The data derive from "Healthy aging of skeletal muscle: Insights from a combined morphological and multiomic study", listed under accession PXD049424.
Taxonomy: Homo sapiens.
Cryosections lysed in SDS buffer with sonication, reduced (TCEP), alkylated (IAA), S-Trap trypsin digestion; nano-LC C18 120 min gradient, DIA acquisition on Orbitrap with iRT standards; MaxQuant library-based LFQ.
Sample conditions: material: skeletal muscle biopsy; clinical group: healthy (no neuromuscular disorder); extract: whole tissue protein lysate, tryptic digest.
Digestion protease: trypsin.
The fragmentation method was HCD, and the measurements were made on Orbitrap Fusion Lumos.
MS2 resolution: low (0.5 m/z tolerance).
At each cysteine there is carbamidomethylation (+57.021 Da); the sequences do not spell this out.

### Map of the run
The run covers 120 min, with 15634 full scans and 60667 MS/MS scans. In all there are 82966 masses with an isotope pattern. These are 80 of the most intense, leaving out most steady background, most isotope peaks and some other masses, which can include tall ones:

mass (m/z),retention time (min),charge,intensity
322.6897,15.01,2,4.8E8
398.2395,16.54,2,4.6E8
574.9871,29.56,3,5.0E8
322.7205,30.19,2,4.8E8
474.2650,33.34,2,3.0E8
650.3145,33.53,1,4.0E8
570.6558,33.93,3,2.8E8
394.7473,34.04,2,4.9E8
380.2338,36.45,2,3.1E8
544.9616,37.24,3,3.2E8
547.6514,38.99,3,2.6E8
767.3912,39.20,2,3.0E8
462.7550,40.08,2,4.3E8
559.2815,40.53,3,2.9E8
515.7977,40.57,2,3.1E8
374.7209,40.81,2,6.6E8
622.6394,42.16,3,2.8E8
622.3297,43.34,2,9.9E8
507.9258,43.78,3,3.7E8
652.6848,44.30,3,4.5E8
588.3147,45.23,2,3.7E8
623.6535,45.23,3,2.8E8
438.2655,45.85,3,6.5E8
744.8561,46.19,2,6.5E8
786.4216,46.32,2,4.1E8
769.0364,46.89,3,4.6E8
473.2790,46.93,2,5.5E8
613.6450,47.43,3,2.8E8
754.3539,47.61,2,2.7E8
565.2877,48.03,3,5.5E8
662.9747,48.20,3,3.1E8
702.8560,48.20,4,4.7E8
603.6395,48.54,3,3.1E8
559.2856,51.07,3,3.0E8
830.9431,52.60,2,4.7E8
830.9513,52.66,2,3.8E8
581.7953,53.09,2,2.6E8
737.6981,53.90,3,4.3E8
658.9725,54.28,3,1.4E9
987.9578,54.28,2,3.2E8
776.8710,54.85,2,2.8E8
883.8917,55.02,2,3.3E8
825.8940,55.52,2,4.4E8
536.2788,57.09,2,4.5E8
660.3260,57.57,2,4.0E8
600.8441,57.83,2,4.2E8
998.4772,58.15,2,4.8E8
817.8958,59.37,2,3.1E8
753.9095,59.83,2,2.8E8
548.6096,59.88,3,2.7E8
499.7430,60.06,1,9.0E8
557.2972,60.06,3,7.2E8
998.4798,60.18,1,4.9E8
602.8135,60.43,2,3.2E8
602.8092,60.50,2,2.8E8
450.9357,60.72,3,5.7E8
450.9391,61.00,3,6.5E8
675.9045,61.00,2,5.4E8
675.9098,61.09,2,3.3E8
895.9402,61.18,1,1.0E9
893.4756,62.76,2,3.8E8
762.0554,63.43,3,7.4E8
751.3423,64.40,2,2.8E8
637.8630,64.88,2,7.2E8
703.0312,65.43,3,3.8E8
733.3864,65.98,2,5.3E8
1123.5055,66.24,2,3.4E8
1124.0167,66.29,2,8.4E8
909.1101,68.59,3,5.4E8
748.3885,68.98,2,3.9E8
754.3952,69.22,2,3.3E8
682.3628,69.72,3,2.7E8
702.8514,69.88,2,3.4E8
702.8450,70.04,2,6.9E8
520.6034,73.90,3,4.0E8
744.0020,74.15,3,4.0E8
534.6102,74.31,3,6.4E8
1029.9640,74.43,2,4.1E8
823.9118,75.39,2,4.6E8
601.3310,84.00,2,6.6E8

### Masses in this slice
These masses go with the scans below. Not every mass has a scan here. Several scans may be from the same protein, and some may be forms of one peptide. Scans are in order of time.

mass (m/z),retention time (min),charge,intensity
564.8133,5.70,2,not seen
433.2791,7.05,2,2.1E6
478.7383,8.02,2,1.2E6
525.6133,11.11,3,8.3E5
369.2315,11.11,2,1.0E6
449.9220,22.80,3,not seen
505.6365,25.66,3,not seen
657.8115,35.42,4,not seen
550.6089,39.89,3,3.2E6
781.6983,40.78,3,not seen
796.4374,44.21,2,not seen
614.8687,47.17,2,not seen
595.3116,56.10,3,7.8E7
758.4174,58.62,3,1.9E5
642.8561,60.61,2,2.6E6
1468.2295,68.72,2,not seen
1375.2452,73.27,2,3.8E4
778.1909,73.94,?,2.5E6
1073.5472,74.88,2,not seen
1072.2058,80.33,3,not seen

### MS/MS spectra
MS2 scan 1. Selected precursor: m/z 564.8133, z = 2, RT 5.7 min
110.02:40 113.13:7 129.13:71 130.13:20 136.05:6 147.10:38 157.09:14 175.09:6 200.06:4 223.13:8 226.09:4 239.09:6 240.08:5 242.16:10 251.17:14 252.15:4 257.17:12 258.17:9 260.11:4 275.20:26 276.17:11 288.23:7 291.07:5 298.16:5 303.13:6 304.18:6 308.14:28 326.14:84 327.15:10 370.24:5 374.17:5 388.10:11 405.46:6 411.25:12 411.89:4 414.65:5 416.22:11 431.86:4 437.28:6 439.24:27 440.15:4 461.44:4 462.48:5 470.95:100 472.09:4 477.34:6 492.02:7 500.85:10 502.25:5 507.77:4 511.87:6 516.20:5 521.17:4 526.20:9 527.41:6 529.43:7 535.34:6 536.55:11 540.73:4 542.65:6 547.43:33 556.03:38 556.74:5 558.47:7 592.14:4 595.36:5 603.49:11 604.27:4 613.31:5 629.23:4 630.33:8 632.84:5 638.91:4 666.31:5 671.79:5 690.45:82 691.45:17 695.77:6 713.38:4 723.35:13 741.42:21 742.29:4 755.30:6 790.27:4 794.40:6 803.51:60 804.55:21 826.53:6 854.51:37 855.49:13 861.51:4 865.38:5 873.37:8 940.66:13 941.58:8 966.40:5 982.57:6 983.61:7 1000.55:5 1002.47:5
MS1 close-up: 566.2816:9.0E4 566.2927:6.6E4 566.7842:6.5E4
Fragment annotation:
mz,ion
147.10,y1
275.20,y2
603.49,y5
690.45,y6
803.51,y7
940.66,y8
470.95,y8++
536.55,y9++
326.14,b3
439.24,b4
526.20,b5
613.31,b6
741.42,b7
854.51,b8
982.57,b9
129.13,y1-H2O
257.17,y2-H2O
308.14,b3-H2O
595.36,b6-H2O
723.35,b7-H2O
298.16,a3
411.25,a4
713.38,a7
556.03,precursor-H2O++
110.02,H immonium
440.15,b4 13C
691.45,y6 13C
742.29,b7 13C
804.55,y7 13C
855.49,b8 13C
941.58,y8 13C
Potential peptides:
1. GMHISSQIKK, probability 0.99
Protein: Titin (TTN, Q8WZ42)

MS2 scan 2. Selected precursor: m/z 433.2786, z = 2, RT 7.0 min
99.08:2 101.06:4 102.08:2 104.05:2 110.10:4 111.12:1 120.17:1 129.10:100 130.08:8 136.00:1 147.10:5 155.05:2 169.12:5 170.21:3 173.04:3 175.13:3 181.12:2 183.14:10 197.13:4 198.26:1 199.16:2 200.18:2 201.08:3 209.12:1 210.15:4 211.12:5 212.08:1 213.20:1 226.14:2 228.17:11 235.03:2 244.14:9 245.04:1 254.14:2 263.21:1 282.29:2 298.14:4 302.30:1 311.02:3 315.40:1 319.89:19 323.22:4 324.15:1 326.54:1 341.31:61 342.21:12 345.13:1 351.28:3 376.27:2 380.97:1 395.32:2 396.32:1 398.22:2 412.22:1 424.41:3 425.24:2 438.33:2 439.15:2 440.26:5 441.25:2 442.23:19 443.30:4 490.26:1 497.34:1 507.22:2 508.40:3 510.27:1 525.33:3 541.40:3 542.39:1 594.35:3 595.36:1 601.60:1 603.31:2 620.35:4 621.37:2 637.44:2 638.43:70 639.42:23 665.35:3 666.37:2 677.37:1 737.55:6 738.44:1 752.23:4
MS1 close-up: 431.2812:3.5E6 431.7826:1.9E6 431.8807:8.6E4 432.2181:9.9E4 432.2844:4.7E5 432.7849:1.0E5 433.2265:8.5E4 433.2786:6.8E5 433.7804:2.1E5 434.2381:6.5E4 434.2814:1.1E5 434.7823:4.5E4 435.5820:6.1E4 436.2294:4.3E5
Fragment annotation:
mz,ion
147.10,y1
244.14,y2
341.31,y3
442.23,y4
541.40,y5
638.43,y6
319.89,y6++
737.55,y7
228.17,b2
525.33,b5
129.10,y1-H2O
226.14,y2-H2O
323.22,y3-H2O
620.35,y6-H2O
210.15,b2-H2O
211.12,b2-NH3
508.40,b5-NH3
101.06,a1
594.35,a6
443.30,y4 13C
542.39,y5 13C
639.42,y6 13C
738.44,y7 13C
Potential peptides:
1. KVPVTPPK, probability 0.99
Protein: a variant or close relative of Titin (TTN, Q8WZ42)

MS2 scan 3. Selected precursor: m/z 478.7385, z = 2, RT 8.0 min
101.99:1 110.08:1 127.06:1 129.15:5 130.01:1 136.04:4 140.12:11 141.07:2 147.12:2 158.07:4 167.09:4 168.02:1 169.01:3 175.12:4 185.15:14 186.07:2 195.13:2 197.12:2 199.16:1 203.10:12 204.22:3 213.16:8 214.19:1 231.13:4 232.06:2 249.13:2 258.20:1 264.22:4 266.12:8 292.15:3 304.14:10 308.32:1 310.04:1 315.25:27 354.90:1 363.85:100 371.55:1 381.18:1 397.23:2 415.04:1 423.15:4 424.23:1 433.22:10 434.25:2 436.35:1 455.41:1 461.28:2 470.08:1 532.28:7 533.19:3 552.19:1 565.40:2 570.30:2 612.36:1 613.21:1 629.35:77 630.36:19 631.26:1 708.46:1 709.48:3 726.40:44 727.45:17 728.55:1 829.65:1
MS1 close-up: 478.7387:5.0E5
Fragment annotation:
mz,ion
175.12,y1
304.14,y2
433.22,y3
532.28,y4
629.35,y5
315.25,y5++
726.40,y6
363.85,y6++
231.13,b2
158.07,y1-NH3
709.48,y6-NH3
213.16,b2-H2O
203.10,a2
397.23,a4
434.25,y3 13C
630.36,y5 13C
727.45,y6 13C
Potential peptides:
1. ETPPVEER, probability 0.99
Protein: a variant or close relative of Titin (TTN, Q8WZ42)

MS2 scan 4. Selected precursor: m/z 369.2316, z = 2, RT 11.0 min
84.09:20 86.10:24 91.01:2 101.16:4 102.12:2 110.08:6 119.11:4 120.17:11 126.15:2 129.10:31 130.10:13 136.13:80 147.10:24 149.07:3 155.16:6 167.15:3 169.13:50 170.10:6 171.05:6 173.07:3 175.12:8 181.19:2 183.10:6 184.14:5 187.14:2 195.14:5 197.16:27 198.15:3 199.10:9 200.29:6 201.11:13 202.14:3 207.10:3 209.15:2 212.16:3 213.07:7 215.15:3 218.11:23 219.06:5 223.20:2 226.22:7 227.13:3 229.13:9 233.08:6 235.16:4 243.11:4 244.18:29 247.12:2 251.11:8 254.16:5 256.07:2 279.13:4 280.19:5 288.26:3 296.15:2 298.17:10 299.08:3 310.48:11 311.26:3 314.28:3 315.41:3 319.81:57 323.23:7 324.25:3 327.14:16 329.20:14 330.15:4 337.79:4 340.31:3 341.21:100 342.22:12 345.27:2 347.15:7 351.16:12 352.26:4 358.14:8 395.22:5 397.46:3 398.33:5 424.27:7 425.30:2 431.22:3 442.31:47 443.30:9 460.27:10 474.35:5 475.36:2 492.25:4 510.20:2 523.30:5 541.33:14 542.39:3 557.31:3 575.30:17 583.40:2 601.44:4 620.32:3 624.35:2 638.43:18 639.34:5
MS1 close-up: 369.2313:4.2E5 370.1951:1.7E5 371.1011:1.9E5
Relative to scan 2, the neutral mass is about 128.09 Da lighter. Shared peaks include that scan's y1, y2, y3, y4, y5, y6 and y6++.
Fragment annotation:
mz,ion
147.10,y1
244.18,y2
341.21,y3
442.31,y4
541.33,y5
638.43,y6
319.81,y6++
197.16,b2
296.15,b3
129.10,y1-H2O
226.22,y2-H2O
323.23,y3-H2O
424.27,y4-H2O
523.30,y5-H2O
169.13,a2
443.30,y4 13C
542.39,y5 13C
639.34,y6 13C
Potential peptides:
1. VPVTPPK, probability 0.99
Protein: a variant or close relative of Titin (TTN, Q8WZ42)

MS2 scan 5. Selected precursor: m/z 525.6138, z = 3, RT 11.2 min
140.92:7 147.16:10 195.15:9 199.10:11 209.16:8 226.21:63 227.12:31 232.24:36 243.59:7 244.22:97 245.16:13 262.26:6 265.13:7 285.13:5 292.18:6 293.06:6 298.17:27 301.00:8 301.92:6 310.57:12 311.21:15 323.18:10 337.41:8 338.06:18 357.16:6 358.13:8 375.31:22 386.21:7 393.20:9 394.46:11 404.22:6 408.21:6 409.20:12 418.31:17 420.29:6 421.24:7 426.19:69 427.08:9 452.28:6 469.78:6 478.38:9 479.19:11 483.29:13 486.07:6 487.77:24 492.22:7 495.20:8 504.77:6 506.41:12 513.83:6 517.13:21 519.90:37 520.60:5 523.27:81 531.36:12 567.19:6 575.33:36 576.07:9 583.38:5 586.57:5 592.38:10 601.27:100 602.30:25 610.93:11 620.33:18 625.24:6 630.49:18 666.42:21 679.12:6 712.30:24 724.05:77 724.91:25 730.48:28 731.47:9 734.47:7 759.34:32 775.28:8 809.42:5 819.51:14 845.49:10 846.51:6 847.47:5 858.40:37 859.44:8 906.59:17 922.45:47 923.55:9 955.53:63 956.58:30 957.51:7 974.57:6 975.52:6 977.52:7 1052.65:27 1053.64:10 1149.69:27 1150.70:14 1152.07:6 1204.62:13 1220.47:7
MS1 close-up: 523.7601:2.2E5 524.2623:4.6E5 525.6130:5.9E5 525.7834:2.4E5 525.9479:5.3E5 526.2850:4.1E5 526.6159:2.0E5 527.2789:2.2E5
Fragment annotation:
mz,ion
147.16,y1
244.22,y2
375.31,y3
601.27,y5
730.48,y6
858.40,y7
955.53,y8
478.38,y8++
1052.65,y9
1149.69,y10
575.33,y10++
610.93,y11++
724.05,y13++
483.29,y13+++
226.21,b2
426.19,b4
523.27,b5
262.26,b5++
620.33,b6
845.49,b8
974.57,b9
487.77,b9++
583.38,y5-H2O
712.30,y6-H2O
209.16,b2-NH3
408.21,b4-H2O
409.20,b4-NH3
358.13,b10+++ or y3-NH3
666.42,b12++ or y12-H2O++
519.90,precursor-H2O+++
427.08,b4 13C
602.30,y5 13C
731.47,y6 13C
846.51,b8 13C
859.44,y7 13C
956.58,y8 13C
1053.64,y9 13C
1150.70,y10 13C
Potential peptides:
1. KPEAPPPKEPEMPK, probability 0.99
Protein: a variant or close relative of Titin (TTN, Q8WZ42)

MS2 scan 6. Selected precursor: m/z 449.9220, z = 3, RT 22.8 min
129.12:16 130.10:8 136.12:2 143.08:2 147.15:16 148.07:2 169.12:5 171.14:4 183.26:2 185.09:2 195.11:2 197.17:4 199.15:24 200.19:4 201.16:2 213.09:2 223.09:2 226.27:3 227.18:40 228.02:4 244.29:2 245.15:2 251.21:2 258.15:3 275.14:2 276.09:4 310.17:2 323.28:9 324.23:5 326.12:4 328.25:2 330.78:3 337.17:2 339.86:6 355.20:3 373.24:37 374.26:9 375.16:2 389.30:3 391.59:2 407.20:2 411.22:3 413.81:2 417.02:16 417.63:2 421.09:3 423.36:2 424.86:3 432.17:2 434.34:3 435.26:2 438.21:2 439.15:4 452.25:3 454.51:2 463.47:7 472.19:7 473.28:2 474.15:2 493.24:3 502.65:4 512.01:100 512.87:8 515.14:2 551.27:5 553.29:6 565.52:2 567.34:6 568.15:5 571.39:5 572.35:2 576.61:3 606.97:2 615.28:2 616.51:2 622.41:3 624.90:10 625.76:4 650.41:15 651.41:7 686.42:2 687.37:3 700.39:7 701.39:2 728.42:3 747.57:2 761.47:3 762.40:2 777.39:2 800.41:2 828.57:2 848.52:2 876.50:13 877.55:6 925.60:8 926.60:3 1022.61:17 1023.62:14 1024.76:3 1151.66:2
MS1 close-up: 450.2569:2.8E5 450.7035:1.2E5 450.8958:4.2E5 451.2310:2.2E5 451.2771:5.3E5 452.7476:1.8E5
Fragment annotation:
mz,ion
147.15,y1
276.09,y2
373.24,y3
571.39,y5
700.39,y6
925.60,y8
463.47,y8++
1022.61,y9
512.01,y9++
1151.66,y10
624.90,y11++
417.02,y11+++
197.17,b2
326.12,b3
423.36,b4
777.39,b7
389.30,b7++
876.50,b8
129.12,y1-H2O
258.15,y2-H2O
355.20,y3-H2O
169.12,a2
374.26,y3 13C
572.35,y5 13C
701.39,y6 13C
877.55,b8 13C
926.60,y8 13C
1023.62,y9 13C
Potential peptides:
1. VPEPPKEVVPEK, probability 0.99
Protein: a variant or close relative of Titin (TTN, Q8WZ42)

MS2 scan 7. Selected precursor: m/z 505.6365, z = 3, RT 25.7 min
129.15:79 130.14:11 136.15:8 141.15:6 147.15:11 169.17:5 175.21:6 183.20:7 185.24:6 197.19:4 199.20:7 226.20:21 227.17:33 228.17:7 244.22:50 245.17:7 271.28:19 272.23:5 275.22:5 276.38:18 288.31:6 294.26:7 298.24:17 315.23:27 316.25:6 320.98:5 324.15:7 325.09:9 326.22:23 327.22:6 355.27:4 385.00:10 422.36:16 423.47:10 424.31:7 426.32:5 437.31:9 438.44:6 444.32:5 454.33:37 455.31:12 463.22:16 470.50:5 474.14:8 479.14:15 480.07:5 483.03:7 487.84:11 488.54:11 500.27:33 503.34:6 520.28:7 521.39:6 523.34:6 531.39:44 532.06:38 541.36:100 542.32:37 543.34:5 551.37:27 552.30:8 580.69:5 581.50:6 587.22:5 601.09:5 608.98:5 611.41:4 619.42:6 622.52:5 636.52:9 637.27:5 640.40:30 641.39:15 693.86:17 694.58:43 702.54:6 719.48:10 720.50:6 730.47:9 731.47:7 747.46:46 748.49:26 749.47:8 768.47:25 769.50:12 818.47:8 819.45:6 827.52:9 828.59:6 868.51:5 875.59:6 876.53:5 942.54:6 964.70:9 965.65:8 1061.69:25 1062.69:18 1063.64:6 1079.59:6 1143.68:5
Fragment annotation:
mz,ion
147.15,y1
244.22,y2
315.23,y3
444.32,y4
541.36,y5
271.28,y5++
640.40,y6
768.47,y7
385.00,y7++
964.70,y9
483.03,y9++
1061.69,y10
531.39,y10++
693.86,y13++
463.22,y13+++
226.20,b2
355.27,b3
454.33,b4
551.37,b5
276.38,b5++
747.46,b7
875.59,b8
487.84,b9++
601.09,b11++
129.15,y1-H2O
298.24,y3-NH3
1143.68,y11-NH3
437.31,b4-NH3
730.47,b7-NH3
636.52,b12++ or y12-H2O++
455.31,b4 13C
542.32,y5 13C
552.30,b5 13C
641.39,y6 13C
748.49,b7 13C
769.50,y7 13C
1062.69,y10 13C
Potential peptides:
1. KPEVPPVKVPEAPK, probability 0.99
Protein: a variant or close relative of Titin (TTN, Q8WZ42)

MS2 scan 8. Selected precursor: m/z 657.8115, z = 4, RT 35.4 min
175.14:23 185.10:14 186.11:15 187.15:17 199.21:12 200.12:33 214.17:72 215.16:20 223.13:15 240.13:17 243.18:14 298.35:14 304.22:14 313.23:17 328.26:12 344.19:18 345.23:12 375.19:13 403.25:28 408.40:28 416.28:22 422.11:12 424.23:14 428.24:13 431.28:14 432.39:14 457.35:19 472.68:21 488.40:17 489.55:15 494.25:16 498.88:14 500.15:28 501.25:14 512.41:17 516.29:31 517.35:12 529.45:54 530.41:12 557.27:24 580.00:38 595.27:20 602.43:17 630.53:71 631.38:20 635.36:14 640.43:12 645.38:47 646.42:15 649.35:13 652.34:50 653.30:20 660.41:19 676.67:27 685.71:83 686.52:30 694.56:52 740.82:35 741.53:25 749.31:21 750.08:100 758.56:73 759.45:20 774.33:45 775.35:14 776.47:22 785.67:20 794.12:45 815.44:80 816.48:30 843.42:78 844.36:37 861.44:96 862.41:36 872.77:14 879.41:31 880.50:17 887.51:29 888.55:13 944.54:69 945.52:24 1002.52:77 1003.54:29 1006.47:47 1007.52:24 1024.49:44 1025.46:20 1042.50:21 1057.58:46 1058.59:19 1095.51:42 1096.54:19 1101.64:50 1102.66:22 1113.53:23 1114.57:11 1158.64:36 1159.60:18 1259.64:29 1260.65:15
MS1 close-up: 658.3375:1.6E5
Fragment annotation:
mz,ion
175.14,y1
304.22,y2
432.39,y3
595.27,y4
298.35,y4++
652.34,y5
815.44,y6
408.40,y6++
944.54,y7
1057.58,y8
529.45,y8++
1158.64,y9
580.00,y9++
1259.64,y10
630.53,y10++
694.56,y11++
758.56,y12++
794.12,y13++
879.41,b8
1042.50,b9
1113.53,b10
557.27,b10++
403.25,b4-H2O
516.29,b5-H2O
645.38,b6-H2O
861.44,b8-H2O
1024.49,b9-H2O
635.36,y5-NH3 or a6
1095.51,b10-H2O or y18-H2O++
517.35,b5-H2O 13C
646.42,b6-H2O 13C
653.30,y5 13C
816.48,y6 13C
862.41,b8-H2O 13C
880.50,b8 13C
945.52,y7 13C
1025.46,b9-H2O 13C
1058.59,y8 13C
1114.57,b10 13C
1159.60,y9 13C
1260.65,y10 13C
Potential peptides:
1. EPGHLEESYAQQTTLEYGYKER, probability 0.99
Protein: Titin (TTN, Q8WZ42)

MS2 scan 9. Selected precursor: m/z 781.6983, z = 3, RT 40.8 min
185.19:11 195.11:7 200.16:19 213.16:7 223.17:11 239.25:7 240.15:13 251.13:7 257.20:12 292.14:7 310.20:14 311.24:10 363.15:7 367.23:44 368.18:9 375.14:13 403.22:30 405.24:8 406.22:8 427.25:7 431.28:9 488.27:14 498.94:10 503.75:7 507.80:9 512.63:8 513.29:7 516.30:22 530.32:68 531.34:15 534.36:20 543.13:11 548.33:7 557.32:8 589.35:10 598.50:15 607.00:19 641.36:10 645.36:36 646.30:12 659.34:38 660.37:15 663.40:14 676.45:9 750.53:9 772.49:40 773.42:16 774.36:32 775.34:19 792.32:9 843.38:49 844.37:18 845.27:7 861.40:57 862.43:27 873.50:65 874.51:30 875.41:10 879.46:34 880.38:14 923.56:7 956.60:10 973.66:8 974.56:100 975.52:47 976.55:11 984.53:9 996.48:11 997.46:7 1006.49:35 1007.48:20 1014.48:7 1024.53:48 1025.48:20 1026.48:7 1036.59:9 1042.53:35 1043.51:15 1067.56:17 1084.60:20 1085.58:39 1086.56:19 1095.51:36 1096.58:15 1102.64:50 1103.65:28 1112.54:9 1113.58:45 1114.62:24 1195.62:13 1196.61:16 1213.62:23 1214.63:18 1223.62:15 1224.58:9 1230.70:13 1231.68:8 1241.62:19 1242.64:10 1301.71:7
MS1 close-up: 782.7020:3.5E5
Relative to scan 8, this peptide measures about 285.14 Da lighter. The peaks in common include scan 8's b8, b9, b10 and b10++. Shifted by that mass: that scan's y4 to 310.20 (y2 here), y5 to 367.23 (y3 here), y6 to 530.32 (y4 here), y7 to 659.34 (y5 here), y8 to 772.49 (y6 here).
Fragment annotation:
mz,ion
310.20,y2
367.23,y3
530.32,y4
659.34,y5
772.49,y6
873.50,y7
974.56,y8
1102.64,y9
1230.70,y10
1301.71,y11
534.36,b5
663.40,b6
879.46,b8
1042.53,b9
1113.58,b10
557.32,b10++
1241.62,b11
843.38,b15++
292.14,y2-H2O
513.29,y4-NH3
641.36,y5-H2O
1084.60,y9-H2O
607.00,y10-H2O++
403.22,b4-H2O
516.30,b5-H2O
645.36,b6-H2O
861.40,b8-H2O
1024.53,b9-H2O
1095.51,b10-H2O
548.33,b10-H2O++
1223.62,b11-H2O
676.45,b12-H2O++
1014.48,a9
1213.62,y10-NH3 or a11
368.18,y3 13C
531.34,y4 13C
646.30,b6-H2O 13C
660.37,y5 13C
773.42,y6 13C
862.43,b8-H2O 13C
874.51,y7 13C
880.38,b8 13C
975.52,y8 13C
1025.48,b9-H2O 13C
1043.51,b9 13C
1096.58,b10-H2O 13C
1103.65,y9 13C
1114.62,b10 13C
1224.58,b11-H2O 13C
1231.68,y10 13C
1242.64,b11 13C
Potential peptides:
1. EPGHLEESYAQQTTLEYGYK, probability 0.99
Protein: Titin (TTN, Q8WZ42)

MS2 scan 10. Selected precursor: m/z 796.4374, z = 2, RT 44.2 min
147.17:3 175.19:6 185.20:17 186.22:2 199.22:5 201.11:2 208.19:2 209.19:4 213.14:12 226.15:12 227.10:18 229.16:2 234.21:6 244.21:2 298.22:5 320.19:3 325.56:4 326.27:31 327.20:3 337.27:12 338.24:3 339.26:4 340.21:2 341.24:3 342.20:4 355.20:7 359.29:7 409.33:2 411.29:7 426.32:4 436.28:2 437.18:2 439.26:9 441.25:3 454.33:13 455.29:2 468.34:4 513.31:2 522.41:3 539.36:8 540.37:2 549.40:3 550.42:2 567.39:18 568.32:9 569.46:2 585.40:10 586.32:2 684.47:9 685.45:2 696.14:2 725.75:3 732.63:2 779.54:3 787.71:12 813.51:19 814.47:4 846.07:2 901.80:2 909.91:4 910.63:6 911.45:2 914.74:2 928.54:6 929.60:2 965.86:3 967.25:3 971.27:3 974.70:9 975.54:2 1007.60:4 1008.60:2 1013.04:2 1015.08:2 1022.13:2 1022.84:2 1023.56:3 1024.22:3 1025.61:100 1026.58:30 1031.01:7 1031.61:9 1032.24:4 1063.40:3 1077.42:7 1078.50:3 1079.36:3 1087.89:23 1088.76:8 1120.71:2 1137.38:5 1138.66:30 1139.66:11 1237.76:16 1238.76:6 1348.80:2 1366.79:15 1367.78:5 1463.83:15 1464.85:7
Fragment annotation:
mz,ion
175.19,y1
359.29,y3
585.40,y5
684.47,y6
813.51,y7
928.54,y8
1025.61,y9
1138.66,y10
1237.76,y11
1366.79,y12
1463.83,y13
732.63,y13++
226.15,b2
355.20,b3
454.33,b4
567.39,b5
779.54,b7
341.24,y3-H2O
342.20,y3-NH3
1120.71,y10-H2O
1348.80,y12-H2O
208.19,b2-H2O
209.19,b2-NH3
337.27,b3-H2O
436.28,b4-H2O
549.40,b5-H2O
426.32,a4
539.36,a5
787.71,precursor-H2O++
455.29,b4 13C
568.32,b5 13C
586.32,y5 13C
685.45,y6 13C
814.47,y7 13C
929.60,y8 13C
1026.58,y9 13C
1139.66,y10 13C
1238.76,y11 13C
1367.78,y12 13C
1464.85,y13 13C
Potential peptides:
1. KPEVLPDEVPEALR, probability 0.99
Protein: a variant or close relative of Titin (TTN, Q8WZ42)

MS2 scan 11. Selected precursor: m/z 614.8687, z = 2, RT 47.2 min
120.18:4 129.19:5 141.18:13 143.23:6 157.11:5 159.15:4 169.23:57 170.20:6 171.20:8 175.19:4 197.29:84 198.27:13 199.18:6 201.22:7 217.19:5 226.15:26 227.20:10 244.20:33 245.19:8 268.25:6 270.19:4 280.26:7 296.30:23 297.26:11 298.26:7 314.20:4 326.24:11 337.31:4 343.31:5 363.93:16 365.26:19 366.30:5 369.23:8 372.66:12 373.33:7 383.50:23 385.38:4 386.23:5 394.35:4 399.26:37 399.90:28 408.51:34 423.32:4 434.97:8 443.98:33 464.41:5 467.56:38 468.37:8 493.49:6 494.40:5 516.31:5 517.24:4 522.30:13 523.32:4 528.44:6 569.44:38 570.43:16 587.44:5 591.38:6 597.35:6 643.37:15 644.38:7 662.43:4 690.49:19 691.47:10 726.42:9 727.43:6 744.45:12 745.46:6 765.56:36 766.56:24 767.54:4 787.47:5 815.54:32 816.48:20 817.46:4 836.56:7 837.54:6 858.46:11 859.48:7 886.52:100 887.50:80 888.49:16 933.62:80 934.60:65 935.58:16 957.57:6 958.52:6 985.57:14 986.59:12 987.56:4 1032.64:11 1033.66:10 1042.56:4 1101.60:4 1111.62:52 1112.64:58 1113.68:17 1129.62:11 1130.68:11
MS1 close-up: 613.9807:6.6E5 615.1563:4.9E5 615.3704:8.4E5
Fragment annotation:
mz,ion
244.20,y2
343.31,y3
569.44,y5
765.56,y7
383.50,y7++
836.56,y8
933.62,y9
467.56,y9++
1032.64,y10
1129.62,y11
197.29,b2
296.30,b3
464.41,b5
886.52,b9
985.57,b10
129.19,y1-H2O
226.15,y2-H2O
169.23,a2
268.25,a3
365.26,a4
570.43,y5 13C
Potential peptides:
1. VPVPAPVPEVPK, probability 0.99
Protein: a variant or close relative of Titin (TTN, Q8WZ42)

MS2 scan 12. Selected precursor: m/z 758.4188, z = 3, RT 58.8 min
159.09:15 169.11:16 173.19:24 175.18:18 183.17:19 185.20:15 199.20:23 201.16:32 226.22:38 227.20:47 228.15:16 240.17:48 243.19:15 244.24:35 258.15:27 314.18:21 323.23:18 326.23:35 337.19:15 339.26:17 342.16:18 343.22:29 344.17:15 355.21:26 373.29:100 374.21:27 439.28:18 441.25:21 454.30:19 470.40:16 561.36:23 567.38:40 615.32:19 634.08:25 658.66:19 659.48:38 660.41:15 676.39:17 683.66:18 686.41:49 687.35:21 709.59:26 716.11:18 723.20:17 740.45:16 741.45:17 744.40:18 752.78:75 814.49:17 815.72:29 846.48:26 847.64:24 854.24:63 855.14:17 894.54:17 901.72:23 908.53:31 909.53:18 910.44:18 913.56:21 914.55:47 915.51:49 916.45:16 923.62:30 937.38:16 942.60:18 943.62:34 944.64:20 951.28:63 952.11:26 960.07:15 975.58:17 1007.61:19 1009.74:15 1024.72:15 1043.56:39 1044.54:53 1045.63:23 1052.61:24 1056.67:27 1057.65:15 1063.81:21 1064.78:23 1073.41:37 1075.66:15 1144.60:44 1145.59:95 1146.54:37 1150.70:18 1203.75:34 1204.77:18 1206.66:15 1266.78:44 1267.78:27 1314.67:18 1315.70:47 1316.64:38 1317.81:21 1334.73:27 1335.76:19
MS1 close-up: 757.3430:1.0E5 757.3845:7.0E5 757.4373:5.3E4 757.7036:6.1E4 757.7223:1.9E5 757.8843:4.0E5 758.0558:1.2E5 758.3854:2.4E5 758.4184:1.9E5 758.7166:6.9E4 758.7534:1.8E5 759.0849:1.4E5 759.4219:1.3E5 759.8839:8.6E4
Compared with scan 10, the neutral mass is about 681.37 Da heavier. Recurring here: scan 10's b2, b3, b4 and b5. Moved by the same mass, divided by the ion's charge: that scan's y5 to 1266.78 (y11 here), y13++ to 1073.41 (y19++ here).
Fragment annotation:
mz,ion
373.29,y3
1266.78,y11
634.08,y11++
854.24,y15++
910.44,y16++
960.07,y17++
1024.72,y18++
1073.41,y19++
226.22,b2
355.21,b3
454.30,b4
567.38,b5
908.53,b8
1007.61,b9
709.59,b13++
951.28,b17++
337.19,b3-H2O
683.66,y12++ or y18+++
901.72,b16++ or y16-H2O++
752.78,precursor-H2O+++
374.21,y3 13C
909.53,b8 13C
1267.78,y11 13C
Potential peptides:
1. KPEVLPDEVPEALREVVPEK, probability 0.99
Protein: a variant or close relative of Titin (TTN, Q8WZ42)

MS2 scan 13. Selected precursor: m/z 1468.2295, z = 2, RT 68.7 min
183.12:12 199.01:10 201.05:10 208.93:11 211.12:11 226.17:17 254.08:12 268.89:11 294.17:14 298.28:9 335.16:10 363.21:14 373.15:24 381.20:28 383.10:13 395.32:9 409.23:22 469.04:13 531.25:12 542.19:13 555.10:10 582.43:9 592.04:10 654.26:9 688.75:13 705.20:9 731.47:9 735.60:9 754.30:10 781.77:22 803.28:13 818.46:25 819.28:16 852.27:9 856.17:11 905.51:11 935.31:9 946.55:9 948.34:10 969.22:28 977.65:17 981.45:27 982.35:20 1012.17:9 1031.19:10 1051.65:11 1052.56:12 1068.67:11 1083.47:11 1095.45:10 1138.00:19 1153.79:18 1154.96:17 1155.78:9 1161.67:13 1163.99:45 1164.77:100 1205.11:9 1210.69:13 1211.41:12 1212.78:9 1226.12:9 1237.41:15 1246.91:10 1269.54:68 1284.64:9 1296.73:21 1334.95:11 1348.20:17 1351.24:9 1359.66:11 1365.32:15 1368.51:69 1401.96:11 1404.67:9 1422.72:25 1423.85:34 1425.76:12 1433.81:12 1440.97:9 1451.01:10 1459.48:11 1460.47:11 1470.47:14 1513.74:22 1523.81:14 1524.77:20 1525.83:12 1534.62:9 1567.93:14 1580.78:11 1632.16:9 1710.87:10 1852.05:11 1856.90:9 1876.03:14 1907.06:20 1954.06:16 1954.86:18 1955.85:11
Fragment annotation:
mz,ion
531.25,y5
731.47,y7
818.46,y8
946.55,y9
1210.69,y11
1422.72,y13
1523.81,y14
1856.90,y17
1954.06,y18
977.65,y18++
1163.99,y21++
201.05,b2
298.28,b3
981.45,b9
1296.73,b12
1404.67,y13-H2O
183.12,b2-H2O
381.20,b4-H2O
819.28,y8 13C
982.35,b9 13C
1954.86,y18 13C
Potential peptides:
1. AEPTPLPQFPFADTPDTYKSEAGVEVK isolated at M+1, probability 0.95
Protein: Titin (TTN, Q8WZ42)

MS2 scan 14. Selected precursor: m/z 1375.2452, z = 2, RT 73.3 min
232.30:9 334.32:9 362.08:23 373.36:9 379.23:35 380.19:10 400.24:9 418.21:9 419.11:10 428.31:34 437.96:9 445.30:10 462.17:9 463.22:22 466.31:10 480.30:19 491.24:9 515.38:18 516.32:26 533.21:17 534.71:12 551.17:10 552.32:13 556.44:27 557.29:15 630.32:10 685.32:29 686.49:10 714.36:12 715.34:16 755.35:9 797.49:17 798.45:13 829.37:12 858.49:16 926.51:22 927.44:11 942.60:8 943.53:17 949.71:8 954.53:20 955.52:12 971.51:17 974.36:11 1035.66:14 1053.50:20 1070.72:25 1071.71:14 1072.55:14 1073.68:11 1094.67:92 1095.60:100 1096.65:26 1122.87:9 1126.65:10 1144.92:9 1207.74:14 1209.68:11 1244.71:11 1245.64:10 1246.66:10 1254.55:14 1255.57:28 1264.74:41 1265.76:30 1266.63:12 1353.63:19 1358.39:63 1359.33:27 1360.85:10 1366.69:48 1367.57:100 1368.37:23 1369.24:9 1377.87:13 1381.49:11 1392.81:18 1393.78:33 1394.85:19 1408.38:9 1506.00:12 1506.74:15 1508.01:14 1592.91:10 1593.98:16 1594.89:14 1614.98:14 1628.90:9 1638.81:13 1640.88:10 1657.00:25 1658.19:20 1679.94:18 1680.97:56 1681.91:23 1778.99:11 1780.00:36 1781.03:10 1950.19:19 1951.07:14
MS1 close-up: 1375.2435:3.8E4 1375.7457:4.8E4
Fragment annotation:
mz,ion
232.30,y2
428.31,y4
556.44,y5
797.49,y7
926.51,y8
1094.67,y10
1207.74,y11
1264.74,y12
1392.81,y13
1506.00,y14
1592.91,y15
1679.94,y16
1778.99,y17
379.23,b3
480.30,b4
714.36,b6
858.49,b8
971.51,b9
1070.72,b10
1244.71,b12
463.22,b4-NH3
954.53,b9-NH3
1053.50,b10-NH3
1638.81,b16-NH3
943.53,a9
1366.69,precursor-H2O++
380.19,b3 13C
927.44,y8 13C
955.52,b9-NH3 13C
1071.71,b10 13C
1245.64,b12 13C
1265.76,y12 13C
Potential peptides:
1. QLHTAYSGLVSSLQGLPAELQQPVGR, probability 0.90
Protein: Perilipin-4 (PLIN4, Q96Q06)

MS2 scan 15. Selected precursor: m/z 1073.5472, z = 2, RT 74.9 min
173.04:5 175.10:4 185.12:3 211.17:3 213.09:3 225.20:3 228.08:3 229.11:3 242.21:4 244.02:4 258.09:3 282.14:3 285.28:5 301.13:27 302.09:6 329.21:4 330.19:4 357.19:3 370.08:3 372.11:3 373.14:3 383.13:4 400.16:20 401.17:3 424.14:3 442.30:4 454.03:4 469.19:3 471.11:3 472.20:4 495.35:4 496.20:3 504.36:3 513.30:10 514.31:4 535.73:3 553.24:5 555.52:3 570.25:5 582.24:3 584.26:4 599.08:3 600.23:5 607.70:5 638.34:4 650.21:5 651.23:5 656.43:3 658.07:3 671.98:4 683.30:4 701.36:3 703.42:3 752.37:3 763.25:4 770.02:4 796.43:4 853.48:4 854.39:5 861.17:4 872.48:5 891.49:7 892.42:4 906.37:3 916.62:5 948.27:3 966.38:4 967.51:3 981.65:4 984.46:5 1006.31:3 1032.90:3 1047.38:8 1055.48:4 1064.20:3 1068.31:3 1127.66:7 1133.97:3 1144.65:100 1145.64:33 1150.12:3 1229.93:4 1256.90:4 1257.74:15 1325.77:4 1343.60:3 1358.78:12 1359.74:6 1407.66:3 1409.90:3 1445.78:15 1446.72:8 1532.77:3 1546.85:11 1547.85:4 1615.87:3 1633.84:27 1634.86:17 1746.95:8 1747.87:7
Fragment annotation:
mz,ion
175.10,y1
329.21,y3
891.49,y8
1144.65,y11
1257.74,y12
1358.78,y13
1445.78,y14
1546.85,y15
1633.84,y16
1746.95,y17
173.04,b2
301.13,b3
400.16,b4
513.30,b5
701.36,b7
1127.66,y11-NH3
1615.87,y16-H2O
383.13,b4-NH3
495.35,b5-H2O
582.24,b6-H2O
683.30,b7-H2O
872.48,b9-NH3
984.46,b10-H2O
401.17,b4 13C
514.31,b5 13C
892.42,y8 13C
1145.64,y11 13C
1359.74,y13 13C
1446.72,y14 13C
1547.85,y15 13C
1634.86,y16 13C
1747.87,y17 13C
Potential peptides:
1. DGQVISTSTLPGVQISFSD(-h2o)GR, probability 0.75
2. DGQVISTSTLPGVQISFS(-h2o)DGR, probability 0.05
3. DGQVISTSTLPGVQIS(-h2o)FSDGR, probability 0.05
The site of the modification is ambiguous.
Protein: Titin (TTN, Q8WZ42)

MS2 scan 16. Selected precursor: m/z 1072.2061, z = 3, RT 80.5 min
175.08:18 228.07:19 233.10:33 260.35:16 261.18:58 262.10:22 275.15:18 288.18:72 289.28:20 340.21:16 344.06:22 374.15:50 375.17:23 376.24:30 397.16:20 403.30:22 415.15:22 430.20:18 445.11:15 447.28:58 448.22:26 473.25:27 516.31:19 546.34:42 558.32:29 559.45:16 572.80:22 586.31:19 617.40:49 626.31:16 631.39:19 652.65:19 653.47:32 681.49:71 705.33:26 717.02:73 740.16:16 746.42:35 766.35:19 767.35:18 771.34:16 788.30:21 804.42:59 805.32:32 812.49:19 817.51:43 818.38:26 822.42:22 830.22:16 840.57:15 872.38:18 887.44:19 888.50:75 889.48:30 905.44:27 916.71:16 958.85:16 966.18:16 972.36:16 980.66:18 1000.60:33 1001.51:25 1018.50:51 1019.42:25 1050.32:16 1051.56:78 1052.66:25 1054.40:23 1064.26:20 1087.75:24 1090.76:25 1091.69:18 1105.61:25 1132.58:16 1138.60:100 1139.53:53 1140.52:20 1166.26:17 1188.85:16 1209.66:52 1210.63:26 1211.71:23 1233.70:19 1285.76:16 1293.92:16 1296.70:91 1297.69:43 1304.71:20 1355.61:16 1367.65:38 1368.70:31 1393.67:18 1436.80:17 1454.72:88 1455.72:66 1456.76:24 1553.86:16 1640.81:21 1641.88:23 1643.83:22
Fragment annotation:
mz,ion
275.15,y3
376.24,y4
447.28,y5
546.34,y6
617.40,y7
746.42,y8
817.51,y9
888.50,y10
1051.56,y11
1138.60,y12
1209.66,y13
1296.70,y14
1367.65,y15
1454.72,y16
1553.86,y17
1640.81,y18
705.33,b6
804.42,b7
905.44,b8
1018.50,b9
1105.61,b10
1233.70,b12
1304.71,b13
681.49,b14++
717.02,b15++
887.44,b8-H2O
1643.83,b18-H2O
822.42,b18-H2O++
430.20,b4-H2O or y5-NH3
805.32,b7 13C
818.38,y9 13C
889.48,y10 13C
1019.42,b9 13C
1052.66,y11 13C
1139.53,y12 13C
1210.63,y13 13C
1297.69,y14 13C
1368.70,y15 13C
1455.72,y16 13C
1641.88,y18 13C
Potential peptides:
1. YGVQEQVTISGAAGAAASVSASASYAAEAVATGAK, probability 0.99
Protein: Titin (TTN, Q8WZ42)

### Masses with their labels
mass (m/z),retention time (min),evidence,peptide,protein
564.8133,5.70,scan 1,GMHISSQIKK,TTN
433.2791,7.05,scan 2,KVPVTPPK,a variant or close relative of TTN
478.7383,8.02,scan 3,ETPPVEER,a variant or close relative of TTN
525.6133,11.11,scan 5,KPEAPPPKEPEMPK,a variant or close relative of TTN
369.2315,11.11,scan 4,VPVTPPK,a variant or close relative of TTN
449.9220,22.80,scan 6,VPEPPKEVVPEK,a variant or close relative of TTN
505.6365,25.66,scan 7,KPEVPPVKVPEAPK,a variant or close relative of TTN
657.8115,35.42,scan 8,EPGHLEESYAQQTTLEYGYKER,TTN
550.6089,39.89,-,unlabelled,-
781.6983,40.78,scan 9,EPGHLEESYAQQTTLEYGYK,TTN
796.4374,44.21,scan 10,KPEVLPDEVPEALR,a variant or close relative of TTN
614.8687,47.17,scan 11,VPVPAPVPEVPK,a variant or close relative of TTN
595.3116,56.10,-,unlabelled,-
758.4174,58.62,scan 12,KPEVLPDEVPEALREVVPEK,a variant or close relative of TTN
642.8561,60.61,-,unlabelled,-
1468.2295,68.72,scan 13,AEPTPLPQFPFADTPDTYKSEAGVEVK isolated at M+1,TTN
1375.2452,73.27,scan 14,QLHTAYSGLVSSLQGLPAELQQPVGR,PLIN4
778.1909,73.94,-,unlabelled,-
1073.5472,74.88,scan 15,DGQVISTSTLPGVQISFSD(-h2o)GR (site uncertain),TTN
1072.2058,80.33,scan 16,YGVQEQVTISGAAGAAASVSASASYAAEAVATGAK,TTN

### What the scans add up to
- Scans 1, 2, 3, 4, 5, 6, 7, 8, 9, 10, 11, 12, 13, 15 and 16: 15 peptides of Titin (TTN, Q8WZ42) or of its close relatives.